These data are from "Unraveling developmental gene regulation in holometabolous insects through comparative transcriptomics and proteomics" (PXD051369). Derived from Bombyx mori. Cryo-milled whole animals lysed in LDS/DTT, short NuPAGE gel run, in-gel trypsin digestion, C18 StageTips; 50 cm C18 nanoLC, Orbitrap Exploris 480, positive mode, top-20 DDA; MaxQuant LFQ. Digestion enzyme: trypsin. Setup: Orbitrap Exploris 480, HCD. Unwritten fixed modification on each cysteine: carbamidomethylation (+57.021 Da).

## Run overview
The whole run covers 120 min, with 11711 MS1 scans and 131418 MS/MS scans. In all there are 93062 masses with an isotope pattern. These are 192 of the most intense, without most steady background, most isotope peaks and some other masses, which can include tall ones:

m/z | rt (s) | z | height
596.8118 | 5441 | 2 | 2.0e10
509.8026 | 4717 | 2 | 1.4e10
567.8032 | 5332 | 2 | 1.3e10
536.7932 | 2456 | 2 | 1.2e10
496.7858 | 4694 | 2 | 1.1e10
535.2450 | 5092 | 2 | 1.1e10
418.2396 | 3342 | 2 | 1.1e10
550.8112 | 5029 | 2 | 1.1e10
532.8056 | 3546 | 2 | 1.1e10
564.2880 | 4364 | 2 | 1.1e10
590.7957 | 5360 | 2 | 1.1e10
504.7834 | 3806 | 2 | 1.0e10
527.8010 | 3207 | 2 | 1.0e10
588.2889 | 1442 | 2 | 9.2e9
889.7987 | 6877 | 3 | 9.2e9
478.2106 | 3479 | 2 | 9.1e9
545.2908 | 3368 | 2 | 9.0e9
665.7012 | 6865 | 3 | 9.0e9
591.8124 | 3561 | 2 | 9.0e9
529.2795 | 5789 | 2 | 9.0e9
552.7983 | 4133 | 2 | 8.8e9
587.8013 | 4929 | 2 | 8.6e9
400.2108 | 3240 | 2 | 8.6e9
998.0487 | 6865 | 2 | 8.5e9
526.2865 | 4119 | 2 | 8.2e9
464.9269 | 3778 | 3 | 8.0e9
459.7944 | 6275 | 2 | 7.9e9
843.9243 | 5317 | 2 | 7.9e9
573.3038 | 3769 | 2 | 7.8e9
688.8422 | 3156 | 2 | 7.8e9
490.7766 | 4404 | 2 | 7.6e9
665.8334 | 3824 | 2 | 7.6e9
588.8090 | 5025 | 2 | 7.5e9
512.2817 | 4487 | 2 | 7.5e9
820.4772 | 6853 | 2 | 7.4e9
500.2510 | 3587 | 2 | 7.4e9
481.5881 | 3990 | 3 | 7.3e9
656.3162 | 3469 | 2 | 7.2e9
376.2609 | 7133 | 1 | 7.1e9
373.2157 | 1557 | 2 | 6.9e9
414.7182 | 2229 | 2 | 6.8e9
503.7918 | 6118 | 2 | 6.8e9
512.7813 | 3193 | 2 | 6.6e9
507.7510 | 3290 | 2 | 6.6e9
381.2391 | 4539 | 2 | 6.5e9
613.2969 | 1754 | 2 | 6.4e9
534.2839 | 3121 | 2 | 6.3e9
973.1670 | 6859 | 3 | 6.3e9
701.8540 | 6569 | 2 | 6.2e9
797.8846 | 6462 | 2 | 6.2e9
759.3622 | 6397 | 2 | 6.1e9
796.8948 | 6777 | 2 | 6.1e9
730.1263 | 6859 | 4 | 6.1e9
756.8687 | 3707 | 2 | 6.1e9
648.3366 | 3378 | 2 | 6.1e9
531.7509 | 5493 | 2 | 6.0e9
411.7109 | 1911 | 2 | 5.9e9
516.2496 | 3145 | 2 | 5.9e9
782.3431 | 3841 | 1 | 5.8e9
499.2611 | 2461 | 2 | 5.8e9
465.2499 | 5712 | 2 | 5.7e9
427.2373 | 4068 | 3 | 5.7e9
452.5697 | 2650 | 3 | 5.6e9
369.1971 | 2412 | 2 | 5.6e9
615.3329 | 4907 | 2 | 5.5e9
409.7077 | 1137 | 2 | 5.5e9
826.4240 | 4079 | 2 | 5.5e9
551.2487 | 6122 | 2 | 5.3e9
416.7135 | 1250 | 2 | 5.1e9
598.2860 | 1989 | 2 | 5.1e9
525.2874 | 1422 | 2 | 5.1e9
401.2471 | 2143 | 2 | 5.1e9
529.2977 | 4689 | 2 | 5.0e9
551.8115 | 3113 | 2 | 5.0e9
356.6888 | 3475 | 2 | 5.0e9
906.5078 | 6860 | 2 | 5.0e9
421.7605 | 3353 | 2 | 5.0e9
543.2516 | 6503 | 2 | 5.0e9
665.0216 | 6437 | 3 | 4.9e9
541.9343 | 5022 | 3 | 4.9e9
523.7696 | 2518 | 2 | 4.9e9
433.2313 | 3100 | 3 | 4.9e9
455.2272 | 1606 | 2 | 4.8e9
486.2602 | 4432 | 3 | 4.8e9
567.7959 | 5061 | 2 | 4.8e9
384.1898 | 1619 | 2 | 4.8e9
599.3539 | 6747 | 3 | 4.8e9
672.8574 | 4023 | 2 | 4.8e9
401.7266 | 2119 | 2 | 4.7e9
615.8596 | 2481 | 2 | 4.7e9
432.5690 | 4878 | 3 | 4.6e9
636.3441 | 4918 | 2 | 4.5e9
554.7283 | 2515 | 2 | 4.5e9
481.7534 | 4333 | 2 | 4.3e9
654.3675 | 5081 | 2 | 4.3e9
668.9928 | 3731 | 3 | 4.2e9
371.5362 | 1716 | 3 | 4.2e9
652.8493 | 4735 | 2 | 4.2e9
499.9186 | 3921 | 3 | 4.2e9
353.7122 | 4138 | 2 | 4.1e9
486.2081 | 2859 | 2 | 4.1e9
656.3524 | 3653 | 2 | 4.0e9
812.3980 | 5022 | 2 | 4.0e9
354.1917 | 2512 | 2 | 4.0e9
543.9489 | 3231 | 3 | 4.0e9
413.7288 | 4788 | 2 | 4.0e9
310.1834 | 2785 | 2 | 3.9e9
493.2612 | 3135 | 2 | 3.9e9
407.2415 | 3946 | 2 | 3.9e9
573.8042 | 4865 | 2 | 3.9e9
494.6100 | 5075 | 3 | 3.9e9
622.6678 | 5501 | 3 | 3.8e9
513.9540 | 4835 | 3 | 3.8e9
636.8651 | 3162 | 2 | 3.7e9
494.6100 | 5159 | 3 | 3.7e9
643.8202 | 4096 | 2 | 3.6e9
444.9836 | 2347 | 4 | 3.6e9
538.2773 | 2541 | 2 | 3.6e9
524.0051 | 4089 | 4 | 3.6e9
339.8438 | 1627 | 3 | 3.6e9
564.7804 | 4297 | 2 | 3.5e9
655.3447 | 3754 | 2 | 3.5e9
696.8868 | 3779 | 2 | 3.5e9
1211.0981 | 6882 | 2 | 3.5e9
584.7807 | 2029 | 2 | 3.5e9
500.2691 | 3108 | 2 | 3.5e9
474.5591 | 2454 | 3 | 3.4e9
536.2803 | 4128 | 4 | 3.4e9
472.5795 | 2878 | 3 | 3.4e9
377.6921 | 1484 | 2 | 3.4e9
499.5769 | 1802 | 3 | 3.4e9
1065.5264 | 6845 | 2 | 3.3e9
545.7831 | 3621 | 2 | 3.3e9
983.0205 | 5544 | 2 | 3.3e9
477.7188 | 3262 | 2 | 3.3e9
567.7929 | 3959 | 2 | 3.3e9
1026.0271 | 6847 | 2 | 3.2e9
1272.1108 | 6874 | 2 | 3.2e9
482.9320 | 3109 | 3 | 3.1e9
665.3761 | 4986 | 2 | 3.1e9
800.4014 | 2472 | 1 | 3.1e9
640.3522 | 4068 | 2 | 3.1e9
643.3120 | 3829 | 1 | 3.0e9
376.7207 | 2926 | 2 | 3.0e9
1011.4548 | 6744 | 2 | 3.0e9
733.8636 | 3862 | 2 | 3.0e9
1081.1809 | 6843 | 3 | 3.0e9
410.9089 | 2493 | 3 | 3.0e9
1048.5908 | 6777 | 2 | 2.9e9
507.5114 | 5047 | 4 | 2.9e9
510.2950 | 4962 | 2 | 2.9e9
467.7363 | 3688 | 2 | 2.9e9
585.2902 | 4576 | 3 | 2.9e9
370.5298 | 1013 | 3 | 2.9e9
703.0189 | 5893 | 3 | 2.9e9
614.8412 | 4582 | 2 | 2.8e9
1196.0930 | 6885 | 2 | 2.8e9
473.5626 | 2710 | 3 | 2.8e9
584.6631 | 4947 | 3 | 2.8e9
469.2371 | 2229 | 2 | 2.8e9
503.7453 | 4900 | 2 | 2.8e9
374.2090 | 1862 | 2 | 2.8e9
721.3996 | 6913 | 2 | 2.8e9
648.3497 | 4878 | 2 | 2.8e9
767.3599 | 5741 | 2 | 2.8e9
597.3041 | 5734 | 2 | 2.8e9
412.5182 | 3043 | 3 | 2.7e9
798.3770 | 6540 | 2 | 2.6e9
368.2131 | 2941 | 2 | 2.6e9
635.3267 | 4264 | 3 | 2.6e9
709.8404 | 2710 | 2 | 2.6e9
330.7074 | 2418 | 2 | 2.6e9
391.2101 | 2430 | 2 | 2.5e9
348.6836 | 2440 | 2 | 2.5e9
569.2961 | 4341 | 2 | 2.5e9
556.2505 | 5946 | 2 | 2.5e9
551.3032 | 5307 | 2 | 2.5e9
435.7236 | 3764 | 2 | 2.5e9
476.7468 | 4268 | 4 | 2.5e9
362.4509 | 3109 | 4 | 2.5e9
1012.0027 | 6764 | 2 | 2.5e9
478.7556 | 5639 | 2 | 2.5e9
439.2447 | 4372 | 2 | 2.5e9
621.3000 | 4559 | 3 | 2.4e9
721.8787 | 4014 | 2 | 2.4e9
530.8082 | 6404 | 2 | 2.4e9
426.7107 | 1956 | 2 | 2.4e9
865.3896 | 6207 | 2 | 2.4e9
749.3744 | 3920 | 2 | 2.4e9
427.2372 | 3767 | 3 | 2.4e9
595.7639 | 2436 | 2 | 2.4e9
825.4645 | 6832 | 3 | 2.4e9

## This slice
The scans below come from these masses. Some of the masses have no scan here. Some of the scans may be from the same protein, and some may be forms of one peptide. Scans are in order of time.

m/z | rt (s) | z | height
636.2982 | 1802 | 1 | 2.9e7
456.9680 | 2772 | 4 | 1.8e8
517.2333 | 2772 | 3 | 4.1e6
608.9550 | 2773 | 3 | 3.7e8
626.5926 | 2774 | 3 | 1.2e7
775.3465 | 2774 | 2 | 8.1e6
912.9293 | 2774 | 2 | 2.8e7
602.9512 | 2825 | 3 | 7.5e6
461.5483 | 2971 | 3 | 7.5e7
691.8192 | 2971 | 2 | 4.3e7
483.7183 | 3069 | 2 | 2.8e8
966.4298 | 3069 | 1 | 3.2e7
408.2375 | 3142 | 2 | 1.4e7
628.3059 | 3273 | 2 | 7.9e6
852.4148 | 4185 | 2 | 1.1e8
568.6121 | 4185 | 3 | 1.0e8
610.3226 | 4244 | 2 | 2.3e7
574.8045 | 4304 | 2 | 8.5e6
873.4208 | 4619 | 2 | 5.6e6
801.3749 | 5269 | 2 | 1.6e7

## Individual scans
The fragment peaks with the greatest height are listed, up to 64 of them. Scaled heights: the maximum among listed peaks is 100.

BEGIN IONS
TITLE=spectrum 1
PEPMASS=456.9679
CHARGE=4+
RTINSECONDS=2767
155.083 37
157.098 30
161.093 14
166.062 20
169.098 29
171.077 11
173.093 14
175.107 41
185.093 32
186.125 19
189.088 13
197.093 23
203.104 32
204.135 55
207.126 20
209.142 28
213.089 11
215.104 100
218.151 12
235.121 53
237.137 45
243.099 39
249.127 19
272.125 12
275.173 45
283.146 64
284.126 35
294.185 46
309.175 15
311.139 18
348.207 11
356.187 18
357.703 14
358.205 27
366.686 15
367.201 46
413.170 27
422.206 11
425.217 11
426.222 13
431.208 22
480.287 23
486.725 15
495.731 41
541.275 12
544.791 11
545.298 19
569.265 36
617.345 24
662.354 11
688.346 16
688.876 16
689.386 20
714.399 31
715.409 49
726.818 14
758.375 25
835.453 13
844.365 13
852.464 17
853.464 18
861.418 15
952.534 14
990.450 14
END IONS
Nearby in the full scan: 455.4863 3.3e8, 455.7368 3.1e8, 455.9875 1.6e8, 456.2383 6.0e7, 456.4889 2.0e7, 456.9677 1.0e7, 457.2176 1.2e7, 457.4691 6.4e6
Proposed peptides:
1. FKPGEEFEEDRADGAK	confident
Identified fragments: 218.15 y_2, 275.17 y_3, 309.18 y_6^2, 366.69 y_7^2, 422.21 y_8-18^2, 431.21 y_8^2, 486.73 y_9-18^2, 495.73 y_9^2, 541.28 b_5-18, 569.27 y_10^2, 617.35 y_6, 688.35 b_6, 726.82 y_13^2, 861.42 y_8, 990.45 y_9

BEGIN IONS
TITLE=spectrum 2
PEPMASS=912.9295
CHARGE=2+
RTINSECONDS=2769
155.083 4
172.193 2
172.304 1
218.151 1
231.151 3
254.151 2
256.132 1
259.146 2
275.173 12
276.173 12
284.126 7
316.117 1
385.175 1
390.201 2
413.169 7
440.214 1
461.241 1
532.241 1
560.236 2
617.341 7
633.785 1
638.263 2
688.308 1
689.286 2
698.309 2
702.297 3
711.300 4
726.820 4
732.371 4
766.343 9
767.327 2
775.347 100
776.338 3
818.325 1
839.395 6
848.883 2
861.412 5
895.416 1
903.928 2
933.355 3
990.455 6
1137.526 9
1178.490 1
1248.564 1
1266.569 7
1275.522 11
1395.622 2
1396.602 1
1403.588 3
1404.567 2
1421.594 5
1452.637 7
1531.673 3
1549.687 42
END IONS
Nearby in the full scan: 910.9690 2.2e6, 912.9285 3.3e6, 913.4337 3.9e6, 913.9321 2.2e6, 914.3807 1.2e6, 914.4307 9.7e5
Same neutral mass as scan 1, at another charge and at about the same time. Recurring here: scan 1's y_2, y_3, y_6, y_8, y_9 and y_13^2.
Proposed peptides:
1. FKPGEEFEEDRADGAK	confident
Identified fragments: 155.08 PG internal, 218.15 y_2, 259.15 b_2-17, 275.17 y_3, 276.17 b_2, 284.13 PGE internal, 316.12 GEE internal, 390.20 y_4, 413.17 PGEE internal, 461.24 y_5, 560.24 PGEEF internal, 617.34 y_6, 633.79 y_11^2, 689.29 PGEEFE internal, 698.31 y_12^2, 726.82 y_13^2, 732.37 y_7, 766.34 y_14-18^2, 767.33 b_13-17^2, 775.35 y_14^2, 839.40 y_15^2, 861.41 y_8, 903.93 prec-18^2, 990.46 y_9, 1137.53 y_10, 1248.56 y_11-18, 1266.57 y_11, 1395.62 y_12, 1452.64 y_13, 1531.67 y_14-18, 1549.69 y_14

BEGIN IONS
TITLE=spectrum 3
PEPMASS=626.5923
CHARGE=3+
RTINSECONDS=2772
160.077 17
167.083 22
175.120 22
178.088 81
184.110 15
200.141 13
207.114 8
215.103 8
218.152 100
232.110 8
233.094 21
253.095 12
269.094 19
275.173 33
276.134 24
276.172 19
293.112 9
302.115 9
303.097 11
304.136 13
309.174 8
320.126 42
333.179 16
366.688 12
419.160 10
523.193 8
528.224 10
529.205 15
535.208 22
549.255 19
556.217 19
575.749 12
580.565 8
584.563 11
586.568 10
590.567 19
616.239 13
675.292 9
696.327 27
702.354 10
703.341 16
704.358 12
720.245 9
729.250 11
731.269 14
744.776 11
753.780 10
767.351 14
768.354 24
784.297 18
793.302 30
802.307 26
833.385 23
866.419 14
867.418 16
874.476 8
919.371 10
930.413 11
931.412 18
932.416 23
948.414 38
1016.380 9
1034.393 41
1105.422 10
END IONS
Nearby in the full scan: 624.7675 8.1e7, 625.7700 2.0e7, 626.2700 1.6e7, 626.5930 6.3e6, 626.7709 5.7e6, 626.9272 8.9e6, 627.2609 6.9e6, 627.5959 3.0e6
Proposed peptides:
1. FKPGEEFEEDRADGAK and an iron(III) ion in place of three protons (+52.911 Da), position not fixed by the fragments	doubtful
Identified fragments: 200.14 y_2-18, 207.11 b_4-17^2, 218.15 y_2, 275.17 y_3, 276.17 b_2, 309.17 y_6^2, 366.69 y_7^2, 535.21 EFEE internal, 793.30 b_13-18^2, 802.31 b_13^2

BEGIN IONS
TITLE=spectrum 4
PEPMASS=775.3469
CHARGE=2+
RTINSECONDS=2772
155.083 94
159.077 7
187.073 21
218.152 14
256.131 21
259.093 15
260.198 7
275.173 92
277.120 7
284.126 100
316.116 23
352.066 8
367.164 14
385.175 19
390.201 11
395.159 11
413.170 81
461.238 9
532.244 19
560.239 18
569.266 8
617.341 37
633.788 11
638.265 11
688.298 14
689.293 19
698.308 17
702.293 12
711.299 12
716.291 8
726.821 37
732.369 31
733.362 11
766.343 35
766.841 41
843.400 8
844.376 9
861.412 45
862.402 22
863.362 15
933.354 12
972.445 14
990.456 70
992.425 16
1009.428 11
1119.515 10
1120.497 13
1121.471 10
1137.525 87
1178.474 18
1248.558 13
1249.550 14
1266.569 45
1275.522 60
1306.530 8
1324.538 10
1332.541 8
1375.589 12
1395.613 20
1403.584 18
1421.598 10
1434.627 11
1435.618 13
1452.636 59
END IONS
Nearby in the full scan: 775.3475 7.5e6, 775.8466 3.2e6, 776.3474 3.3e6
Compared with scan 1, this peptide measures about 275.16 Da lighter. Shared peaks include that scan's y_2, y_3, y_6, y_8, y_9, y_10^2 and y_13^2.
Proposed peptides:
1. PGEEFEEDRADGAK	confident
Identified fragments: 155.08 b_2, 159.08 GE-28 internal, 187.07 GE internal, 218.15 y_2, 256.13 a_3, 259.09 EE internal, 275.17 y_3, 277.12 EF internal, 284.13 b_3, 316.12 GEE internal, 385.18 a_4, 390.20 y_4, 395.16 b_4-18, 413.17 b_4, 461.24 y_5, 532.24 a_5, 560.24 b_5, 569.27 y_10^2, 617.34 y_6, 633.79 y_11^2, 638.27 b_11^2, 698.31 y_12^2, 702.29 b_13^2, 726.82 y_13^2, 732.37 y_7, 766.34 prec-18^2, 766.84 prec-17^2, 843.40 y_8-18, 861.41 y_8, 933.35 b_8, 972.45 y_9-18, 990.46 y_9, 1119.52 y_10-18, 1120.50 y_10-17, 1137.53 y_10, 1248.56 y_11-18, 1249.55 y_11-17, 1266.57 y_11, 1275.52 b_11, 1332.54 b_12, 1375.59 a_13, 1395.61 y_12, 1403.58 b_13, 1434.63 y_13-18, 1435.62 y_13-17, 1452.64 y_13

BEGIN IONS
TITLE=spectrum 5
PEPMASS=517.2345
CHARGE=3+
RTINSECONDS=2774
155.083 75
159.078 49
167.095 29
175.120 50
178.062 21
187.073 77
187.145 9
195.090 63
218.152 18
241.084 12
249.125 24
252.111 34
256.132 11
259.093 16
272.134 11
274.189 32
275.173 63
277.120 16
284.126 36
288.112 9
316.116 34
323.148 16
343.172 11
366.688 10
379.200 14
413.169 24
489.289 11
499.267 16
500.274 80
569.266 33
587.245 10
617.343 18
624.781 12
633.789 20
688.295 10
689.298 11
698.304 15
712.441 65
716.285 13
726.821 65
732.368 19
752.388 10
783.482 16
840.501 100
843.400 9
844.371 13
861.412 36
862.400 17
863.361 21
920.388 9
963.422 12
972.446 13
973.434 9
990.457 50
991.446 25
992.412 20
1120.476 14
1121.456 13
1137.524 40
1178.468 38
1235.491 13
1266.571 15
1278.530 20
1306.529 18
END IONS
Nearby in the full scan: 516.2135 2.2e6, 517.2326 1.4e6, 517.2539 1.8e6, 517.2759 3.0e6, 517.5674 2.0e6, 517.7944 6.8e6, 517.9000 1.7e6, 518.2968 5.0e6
The same neutral mass as scan 4, in a different charge state and at about the same time. Recurring here: scan 4's y_8, y_9, y_10, y_10^2, y_11, y_11^2, y_12^2 and y_13^2.
Proposed peptides:
1. PGEEFEEDRADGAK	confident
Identified fragments: 155.08 b_2, 218.15 y_2, 256.13 a_3, 275.17 y_3, 284.13 b_3, 316.12 GEE internal, 343.17 DRA internal, 366.69 y_7^2, 413.17 b_4, 569.27 y_10^2, 617.34 y_6, 624.78 y_11-18^2, 633.79 y_11^2, 689.30 y_12-18^2, 698.30 y_12^2, 726.82 y_13^2, 732.37 y_7, 843.40 y_8-18, 861.41 y_8, 972.45 y_9-18, 973.43 y_9-17, 990.46 y_9, 1137.52 y_10, 1266.57 y_11

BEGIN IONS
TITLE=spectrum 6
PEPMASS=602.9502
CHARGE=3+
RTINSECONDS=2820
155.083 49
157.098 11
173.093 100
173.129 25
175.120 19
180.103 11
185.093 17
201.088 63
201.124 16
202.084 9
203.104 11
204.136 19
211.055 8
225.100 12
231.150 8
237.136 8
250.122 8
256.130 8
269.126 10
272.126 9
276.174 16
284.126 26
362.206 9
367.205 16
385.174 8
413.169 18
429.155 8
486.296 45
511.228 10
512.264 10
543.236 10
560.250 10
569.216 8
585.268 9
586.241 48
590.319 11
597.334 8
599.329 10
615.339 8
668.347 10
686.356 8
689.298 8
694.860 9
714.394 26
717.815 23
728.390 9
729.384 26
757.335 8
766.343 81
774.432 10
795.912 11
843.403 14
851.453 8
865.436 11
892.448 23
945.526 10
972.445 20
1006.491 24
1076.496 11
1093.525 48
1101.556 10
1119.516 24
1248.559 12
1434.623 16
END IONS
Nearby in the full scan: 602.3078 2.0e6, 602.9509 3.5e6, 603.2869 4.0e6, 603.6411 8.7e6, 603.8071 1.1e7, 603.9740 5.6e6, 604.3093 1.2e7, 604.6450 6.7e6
Relative to scan 1, the neutral mass is about 18.01 Da lighter. Shifted by that mass, divided by the ion's charge: scan 1's y_6 to 599.33, y_8 to 843.40, y_9 to 972.45, y_13^2 to 717.82.
Proposed peptides:
1. FKPGEEFEEDRAD[Dehydrated]GAK	leaning
2. FKPGEEFEED[Dehydrated]RADGAK	doubtful
Identified fragments for the first candidate: 201.12 y_2-17, 276.17 b_2, 284.13 PGE internal, 413.17 PGEE internal, 511.23 y_14^3, 599.33 y_6, 689.30 y_12^2, 717.82 y_13^2, 757.34 y_14-18^2, 766.34 y_14^2, 843.40 y_8, 972.45 y_9, 1119.52 y_10, 1248.56 y_11, 1434.62 y_13

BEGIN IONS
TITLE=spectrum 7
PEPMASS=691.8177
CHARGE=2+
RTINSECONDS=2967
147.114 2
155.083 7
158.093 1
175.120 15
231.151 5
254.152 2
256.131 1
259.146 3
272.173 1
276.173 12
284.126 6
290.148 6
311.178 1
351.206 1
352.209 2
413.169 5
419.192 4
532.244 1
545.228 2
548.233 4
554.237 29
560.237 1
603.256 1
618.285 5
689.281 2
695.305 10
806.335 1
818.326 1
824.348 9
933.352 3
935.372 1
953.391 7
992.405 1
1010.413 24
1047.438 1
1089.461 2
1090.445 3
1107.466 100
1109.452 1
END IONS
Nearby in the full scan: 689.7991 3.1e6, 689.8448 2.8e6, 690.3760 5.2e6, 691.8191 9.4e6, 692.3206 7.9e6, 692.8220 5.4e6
Relative to scan 1, the neutral mass is about 442.22 Da lighter. Shifted by that mass: scan 1's y_6 to 175.12 (y_1 here), y_8 to 419.19 (y_3 here), y_9 to 548.23 (y_4 here).
Proposed peptides:
1. FKPGEEFEEDR	confident
Identified fragments: 155.08 PG internal, 158.09 y_1-17, 175.12 y_1, 259.15 b_2-17, 276.17 b_2, 284.13 PGE internal, 290.15 y_2, 413.17 PGEE internal, 419.19 y_3, 545.23 y_9-18^2, 548.23 y_4, 554.24 y_9^2, 560.24 PGEEF internal, 618.29 y_10^2, 689.28 PGEEFE internal, 695.31 y_5, 806.34 y_6-18, 824.35 y_6, 935.37 y_7-18, 953.39 y_7, 992.41 y_8-18, 1010.41 y_8, 1089.46 y_9-18, 1090.45 y_9-17, 1107.47 y_9

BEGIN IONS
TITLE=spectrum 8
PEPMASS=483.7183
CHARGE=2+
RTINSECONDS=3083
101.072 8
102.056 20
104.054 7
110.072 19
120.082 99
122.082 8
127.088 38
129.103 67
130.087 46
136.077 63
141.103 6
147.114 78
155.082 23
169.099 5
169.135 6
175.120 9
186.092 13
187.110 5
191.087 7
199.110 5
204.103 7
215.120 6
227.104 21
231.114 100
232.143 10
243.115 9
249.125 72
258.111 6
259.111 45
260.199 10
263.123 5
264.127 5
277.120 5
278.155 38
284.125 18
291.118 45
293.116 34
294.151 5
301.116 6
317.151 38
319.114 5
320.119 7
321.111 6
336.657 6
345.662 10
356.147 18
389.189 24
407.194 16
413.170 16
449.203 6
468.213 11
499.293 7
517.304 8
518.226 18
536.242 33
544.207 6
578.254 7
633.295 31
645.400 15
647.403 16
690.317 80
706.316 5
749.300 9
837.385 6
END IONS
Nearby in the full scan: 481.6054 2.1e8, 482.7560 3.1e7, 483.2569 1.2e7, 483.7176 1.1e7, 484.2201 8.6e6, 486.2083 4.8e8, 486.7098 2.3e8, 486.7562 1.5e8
Proposed peptides:
1. EFGPEEMK	confident
Identified fragments: 102.06 a_1, 104.05 Imm-M, 120.08 Imm-F, 127.09 GP-28 internal, 129.10 y_1-18, 130.09 y_1-17, 147.11 y_1, 155.08 GP internal, 199.11 PE-28 internal, 227.10 PE internal, 249.13 a_2, 259.11 b_2-18, 277.12 b_2, 278.16 y_2, 284.13 GPE internal, 317.15 y_5^2, 336.66 y_6-18^2, 345.66 y_6^2, 356.15 PEE internal, 389.19 y_3-18, 407.19 y_3, 413.17 GPEE internal, 518.23 y_4-18, 536.24 y_4, 633.30 y_5, 690.32 y_6, 837.39 y_7

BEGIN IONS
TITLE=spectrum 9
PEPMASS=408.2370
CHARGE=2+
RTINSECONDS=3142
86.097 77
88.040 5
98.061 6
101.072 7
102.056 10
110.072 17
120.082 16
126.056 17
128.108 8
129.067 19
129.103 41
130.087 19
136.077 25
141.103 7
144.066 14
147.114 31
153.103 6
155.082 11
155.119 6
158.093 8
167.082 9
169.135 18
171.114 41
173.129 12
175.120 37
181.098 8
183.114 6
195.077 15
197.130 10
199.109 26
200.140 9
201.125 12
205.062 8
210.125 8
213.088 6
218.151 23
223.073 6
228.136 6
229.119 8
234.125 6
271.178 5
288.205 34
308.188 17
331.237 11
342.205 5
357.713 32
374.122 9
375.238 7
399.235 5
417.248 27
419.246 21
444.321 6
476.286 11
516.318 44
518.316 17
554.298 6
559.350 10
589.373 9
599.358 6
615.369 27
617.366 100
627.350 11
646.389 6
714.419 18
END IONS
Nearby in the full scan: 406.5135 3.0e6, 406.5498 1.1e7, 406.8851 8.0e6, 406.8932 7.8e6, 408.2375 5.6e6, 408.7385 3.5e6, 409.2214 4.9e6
Proposed peptides:
1. TPTVELR	confident
Identified fragments: 86.10 Imm-L/I, 102.06 Imm-E, 158.09 y_1-17, 171.11 a_2, 173.13 TV-28 internal, 175.12 y_1, 181.10 b_2-18, 183.11 TV-18 internal, 199.11 b_2, 201.13 TV internal, 229.12 VE internal, 271.18 y_2-17, 288.21 y_2, 342.21 VEL internal, 357.71 y_6^2, 399.24 prec-18^2, 417.25 y_3, 516.32 y_4, 599.36 y_5-18, 617.37 y_5, 714.42 y_6

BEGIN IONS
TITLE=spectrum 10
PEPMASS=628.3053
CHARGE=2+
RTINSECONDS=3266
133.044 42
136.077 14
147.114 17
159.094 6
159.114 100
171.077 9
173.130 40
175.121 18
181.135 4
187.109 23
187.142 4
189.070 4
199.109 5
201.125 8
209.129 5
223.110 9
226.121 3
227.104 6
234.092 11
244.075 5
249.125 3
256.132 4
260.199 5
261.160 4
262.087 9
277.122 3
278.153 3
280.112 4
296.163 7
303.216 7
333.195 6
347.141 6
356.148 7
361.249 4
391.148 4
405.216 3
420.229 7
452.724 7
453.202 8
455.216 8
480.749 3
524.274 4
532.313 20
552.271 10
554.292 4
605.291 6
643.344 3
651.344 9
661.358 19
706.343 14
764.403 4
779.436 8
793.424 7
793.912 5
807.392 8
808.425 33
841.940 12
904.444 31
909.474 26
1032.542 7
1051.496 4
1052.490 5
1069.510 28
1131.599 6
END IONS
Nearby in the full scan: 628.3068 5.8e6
Proposed peptides:
1. SVCTFEGNTLK	confident
Identified fragments: 133.04 Imm-C(cam), 147.11 y_1, 159.11 a_2, 187.11 b_2, 234.09 CT-28 internal, 244.08 CT-18 internal, 249.13 TF internal, 260.20 y_2, 262.09 CT internal, 277.12 FE internal, 347.14 b_3, 361.25 y_3, 532.31 y_5, 643.34 y_6-18, 661.36 y_6, 808.43 y_7, 909.47 y_8, 1051.50 y_9-18, 1052.49 y_9-17, 1069.51 y_9

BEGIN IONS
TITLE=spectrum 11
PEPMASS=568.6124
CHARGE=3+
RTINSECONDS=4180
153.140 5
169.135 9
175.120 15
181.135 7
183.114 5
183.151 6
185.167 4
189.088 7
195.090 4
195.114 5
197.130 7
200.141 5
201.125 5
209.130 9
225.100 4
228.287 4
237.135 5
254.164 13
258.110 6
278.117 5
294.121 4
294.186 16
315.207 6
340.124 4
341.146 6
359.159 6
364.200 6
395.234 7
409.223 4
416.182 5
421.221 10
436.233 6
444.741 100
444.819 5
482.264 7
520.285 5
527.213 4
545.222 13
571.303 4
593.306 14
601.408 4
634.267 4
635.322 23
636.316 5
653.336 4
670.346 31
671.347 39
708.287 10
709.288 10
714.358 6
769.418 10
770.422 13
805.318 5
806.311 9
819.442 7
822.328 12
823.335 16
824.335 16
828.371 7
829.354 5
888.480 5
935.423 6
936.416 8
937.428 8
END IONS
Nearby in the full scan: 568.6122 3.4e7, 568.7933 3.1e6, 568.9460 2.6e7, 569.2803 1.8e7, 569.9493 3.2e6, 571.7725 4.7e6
Proposed peptides:
1. KDGDEYNLVTSSTFK	confident
Identified fragments: 294.19 y_2, 395.23 y_3, 416.18 b_4, 482.26 y_4, 527.21 b_5-18, 545.22 b_5, 571.30 y_10-18^2, 636.32 y_11-17^2, 670.35 y_6, 708.29 b_6, 769.42 y_7, 805.32 b_7-17, 822.33 b_7, 935.42 b_8

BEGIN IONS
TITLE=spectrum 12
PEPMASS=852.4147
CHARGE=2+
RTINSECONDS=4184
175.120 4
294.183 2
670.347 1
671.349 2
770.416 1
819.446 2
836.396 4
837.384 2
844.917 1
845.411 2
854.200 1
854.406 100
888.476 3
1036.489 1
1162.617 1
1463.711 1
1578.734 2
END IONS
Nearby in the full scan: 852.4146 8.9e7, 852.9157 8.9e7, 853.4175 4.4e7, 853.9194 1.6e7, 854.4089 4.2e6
Proposed peptides:
1. KDGDEYNLVTSSTFK	tentative
Identified fragments: 294.18 y_2, 670.35 y_6

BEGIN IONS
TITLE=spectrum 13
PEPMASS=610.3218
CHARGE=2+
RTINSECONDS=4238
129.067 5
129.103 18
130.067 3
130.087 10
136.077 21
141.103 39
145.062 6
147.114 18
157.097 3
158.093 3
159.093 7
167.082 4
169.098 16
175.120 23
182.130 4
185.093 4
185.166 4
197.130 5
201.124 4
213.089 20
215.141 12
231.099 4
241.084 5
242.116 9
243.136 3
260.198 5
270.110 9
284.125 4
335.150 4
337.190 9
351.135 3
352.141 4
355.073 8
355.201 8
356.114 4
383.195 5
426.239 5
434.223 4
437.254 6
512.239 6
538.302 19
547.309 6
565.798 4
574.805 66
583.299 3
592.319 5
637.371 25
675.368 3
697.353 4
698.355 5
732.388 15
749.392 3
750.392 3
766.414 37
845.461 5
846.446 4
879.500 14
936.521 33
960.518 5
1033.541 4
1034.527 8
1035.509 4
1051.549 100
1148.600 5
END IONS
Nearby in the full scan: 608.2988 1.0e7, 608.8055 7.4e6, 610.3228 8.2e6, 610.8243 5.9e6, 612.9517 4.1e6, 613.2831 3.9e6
Proposed peptides:
1. APDGLEVTYVR	confident
Identified fragments: 136.08 Imm-Y, 141.10 a_2, 158.09 y_1-17, 169.10 b_2, 175.12 y_1, 185.09 PD-28 internal, 201.12 VT internal, 213.09 PD internal, 215.14 LE-28 internal, 243.14 LE internal, 270.11 PDG internal, 284.13 b_3, 383.20 PDGL internal, 437.25 y_3, 512.24 PDGLE internal, 538.30 y_4, 565.80 y_10-18^2, 574.81 y_10^2, 637.37 y_5, 749.39 y_6-17, 766.41 y_6, 879.50 y_7, 936.52 y_8, 1033.54 y_9-18, 1034.53 y_9-17, 1051.55 y_9, 1148.60 y_10
Likely co-fragmented peptide: EEDLGQLVCR (2+), giving 335.15 y_2, 434.22 y_3, 547.31 y_4, 675.37 y_5, 732.39 y_6

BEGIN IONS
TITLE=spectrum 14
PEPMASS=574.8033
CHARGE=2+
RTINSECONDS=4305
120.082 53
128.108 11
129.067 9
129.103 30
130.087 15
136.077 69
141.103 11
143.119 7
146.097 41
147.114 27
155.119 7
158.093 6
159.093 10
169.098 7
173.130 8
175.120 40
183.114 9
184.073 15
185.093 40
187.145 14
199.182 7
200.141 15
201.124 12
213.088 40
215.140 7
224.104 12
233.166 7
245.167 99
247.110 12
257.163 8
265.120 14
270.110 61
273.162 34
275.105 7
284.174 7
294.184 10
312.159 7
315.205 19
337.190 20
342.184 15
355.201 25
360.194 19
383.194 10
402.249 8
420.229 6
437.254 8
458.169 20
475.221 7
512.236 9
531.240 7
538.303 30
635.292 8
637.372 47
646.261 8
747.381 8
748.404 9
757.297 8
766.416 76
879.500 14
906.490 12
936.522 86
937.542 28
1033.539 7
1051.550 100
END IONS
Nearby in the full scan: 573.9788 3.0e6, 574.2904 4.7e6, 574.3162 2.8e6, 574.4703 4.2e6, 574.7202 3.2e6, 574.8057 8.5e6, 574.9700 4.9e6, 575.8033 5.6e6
Compared with scan 13, the neutral mass is about 71.04 Da lighter. The peaks in common include that scan's y_1, y_3, y_4, y_5, y_6, y_7, y_8 and y_9. Shifted by that mass: that scan's b_3 to 213.09 (b_2 here).
Proposed peptides:
1. PDGLEVTYVR	confident
Identified fragments: 136.08 Imm-Y, 158.09 y_1-17, 173.13 VT-28 internal, 175.12 y_1, 183.11 VT-18 internal, 185.09 a_2, 201.12 VT internal, 213.09 b_2, 247.11 TY-18 internal, 257.16 y_2-17, 265.12 TY internal, 270.11 b_3, 355.20 a_4, 383.19 b_4, 420.23 y_3-17, 437.25 y_3, 512.24 b_5, 538.30 y_4, 637.37 y_5, 748.40 y_6-18, 766.42 y_6, 879.50 y_7, 936.52 y_8, 1033.54 y_9-18, 1051.55 y_9

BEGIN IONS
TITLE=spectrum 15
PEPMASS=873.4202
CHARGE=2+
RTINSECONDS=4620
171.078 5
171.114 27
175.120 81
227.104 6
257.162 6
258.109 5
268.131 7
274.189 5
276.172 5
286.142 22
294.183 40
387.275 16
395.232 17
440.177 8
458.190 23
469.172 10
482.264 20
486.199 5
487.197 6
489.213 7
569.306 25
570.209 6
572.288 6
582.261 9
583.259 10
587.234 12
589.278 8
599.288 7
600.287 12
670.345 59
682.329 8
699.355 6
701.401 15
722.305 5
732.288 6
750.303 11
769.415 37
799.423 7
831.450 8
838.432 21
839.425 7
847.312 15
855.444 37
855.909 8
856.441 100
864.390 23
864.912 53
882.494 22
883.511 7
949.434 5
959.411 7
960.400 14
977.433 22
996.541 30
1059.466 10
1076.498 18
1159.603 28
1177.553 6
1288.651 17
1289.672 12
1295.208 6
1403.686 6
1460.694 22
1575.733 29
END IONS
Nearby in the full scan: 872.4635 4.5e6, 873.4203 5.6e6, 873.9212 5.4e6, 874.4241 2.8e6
Relative to scan 11, the neutral mass is about 42.01 Da heavier. The peaks in common include scan 11's y_2, y_3, y_4, y_6 and y_7. Shifted by that mass: that scan's b_4 to 458.19, b_5 to 587.23, b_6 to 750.30, b_8 to 977.43.
Proposed peptides:
1. [Acetyl]-KDGDEYNLVTSSTFK	fairly confident
Identified fragments: 171.11 b_1, 268.13 b_2-18, 276.17 y_2-18, 286.14 b_2, 294.18 y_2, 395.23 y_3, 440.18 b_4-18, 458.19 b_4, 482.26 y_4, 489.21 b_8^2, 569.31 y_5, 570.21 b_5-17, 587.23 b_5, 589.28 b_10^2, 670.35 y_6, 722.31 a_6, 732.29 b_6-18, 750.30 b_6, 769.42 y_7, 847.31 b_7-17, 864.91 prec-17^2, 882.49 y_8, 949.43 a_8, 959.41 b_8-18, 960.40 b_8-17, 977.43 b_8, 996.54 y_9, 1059.47 b_9-17, 1076.50 b_9, 1159.60 y_10, 1177.55 b_10, 1288.65 y_11, 1403.69 y_12, 1460.69 y_13, 1575.73 y_14

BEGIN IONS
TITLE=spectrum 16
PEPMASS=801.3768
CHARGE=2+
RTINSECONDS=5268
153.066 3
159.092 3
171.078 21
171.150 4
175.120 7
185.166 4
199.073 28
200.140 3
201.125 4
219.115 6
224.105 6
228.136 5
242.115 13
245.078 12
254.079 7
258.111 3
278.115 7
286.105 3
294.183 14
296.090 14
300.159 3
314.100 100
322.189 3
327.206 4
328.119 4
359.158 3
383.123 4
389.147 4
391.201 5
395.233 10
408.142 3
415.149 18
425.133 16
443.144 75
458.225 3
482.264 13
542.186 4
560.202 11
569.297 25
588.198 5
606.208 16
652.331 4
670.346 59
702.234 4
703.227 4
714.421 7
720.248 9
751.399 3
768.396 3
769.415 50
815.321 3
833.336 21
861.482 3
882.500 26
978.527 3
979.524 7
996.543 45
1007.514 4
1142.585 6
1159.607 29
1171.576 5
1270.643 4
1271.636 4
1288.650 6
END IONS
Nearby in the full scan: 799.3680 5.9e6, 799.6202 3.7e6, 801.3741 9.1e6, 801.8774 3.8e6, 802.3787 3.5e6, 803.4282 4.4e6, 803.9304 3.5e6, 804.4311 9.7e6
Compared with scan 11, the neutral mass is about 102.08 Da lighter. The peaks in common include that scan's y_2, y_3, y_4, y_6 and y_7. Moved by the same mass: that scan's b_4 to 314.10 (b_3 here), b_5 to 443.14 (b_4 here), b_6 to 606.21 (b_5 here), b_7 to 720.25 (b_6 here), b_8 to 833.34 (b_7 here).
Proposed peptides:
1. [Delta:H(2)C(2)]-DGDEYNLVTSSTFK	fairly confident
Identified fragments: 171.08 a_2, 199.07 b_2, 200.14 NL-28 internal, 201.13 VT internal, 228.14 NL internal, 245.08 DE internal, 278.12 YN internal, 286.11 a_3, 294.18 y_2, 296.09 b_3-18, 314.10 b_3, 327.21 NLV internal, 391.20 YNL internal, 395.23 y_3, 408.14 DEY internal, 415.15 a_4, 425.13 b_4-18, 443.14 b_4, 482.26 y_4, 569.30 y_5, 588.20 b_5-18, 606.21 b_5, 652.33 y_6-18, 670.35 y_6, 703.23 b_6-17, 720.25 b_6, 751.40 y_7-18, 769.42 y_7, 815.32 b_7-18, 833.34 b_7, 882.50 y_8, 978.53 y_9-18, 979.52 y_9-17, 996.54 y_9, 1142.59 y_10-17, 1159.61 y_10, 1270.64 y_11-18, 1271.64 y_11-18 13C, 1288.65 y_11

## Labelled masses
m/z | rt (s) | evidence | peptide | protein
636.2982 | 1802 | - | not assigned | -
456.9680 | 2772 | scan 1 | FKPGEEFEEDRADGAK | BmFABP1
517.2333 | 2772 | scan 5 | PGEEFEEDRADGAK | BmFABP1
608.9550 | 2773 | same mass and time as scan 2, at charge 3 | FKPGEEFEEDRADGAK | BmFABP1
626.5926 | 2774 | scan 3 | FKPGEEFEEDRADGAK with an iron(III) ion in place of three protons (+52.911 Da); the site is not settled (only a guess) | BmFABP1, if the peptide is right
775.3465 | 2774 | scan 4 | PGEEFEEDRADGAK | BmFABP1
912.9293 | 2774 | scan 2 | FKPGEEFEEDRADGAK | BmFABP1
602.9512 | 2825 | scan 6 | FKPGEEFEEDRAD[Dehydrated]GAK (uncertain) | BmFABP1, if the peptide is right
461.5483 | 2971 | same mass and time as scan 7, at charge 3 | FKPGEEFEEDR | BmFABP1
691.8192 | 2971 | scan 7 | FKPGEEFEEDR | BmFABP1
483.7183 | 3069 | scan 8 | EFGPEEMK | BmFABP1
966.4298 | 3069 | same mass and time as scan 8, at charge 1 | EFGPEEMK | BmFABP1
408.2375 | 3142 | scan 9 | TPTVELR | BmFABP1
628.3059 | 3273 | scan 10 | SVCTFEGNTLK | BmFABP1
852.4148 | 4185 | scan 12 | KDGDEYNLVTSSTFK (uncertain) | BmFABP1, if the peptide is right
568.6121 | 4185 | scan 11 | KDGDEYNLVTSSTFK | BmFABP1
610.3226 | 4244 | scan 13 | APDGLEVTYVR | BmFABP1
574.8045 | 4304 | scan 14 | PDGLEVTYVR | BmFABP1
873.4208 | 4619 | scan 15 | [Acetyl]-KDGDEYNLVTSSTFK | BmFABP1
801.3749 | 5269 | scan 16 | [Delta:H(2)C(2)]-DGDEYNLVTSSTFK | BmFABP1

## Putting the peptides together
- Scans 1, 2, 4, 5, 7, 8, 9, 10, 11, 13, 14, 15 and 16: 10 peptides of Fatty acid-binding protein, muscle (BmFABP1, Q2QEH2). These scans cover residues 37-58, 64-79, 82-92 and 97-115 of its 132 residues. Scans 3, 6 and 12 may belong here too.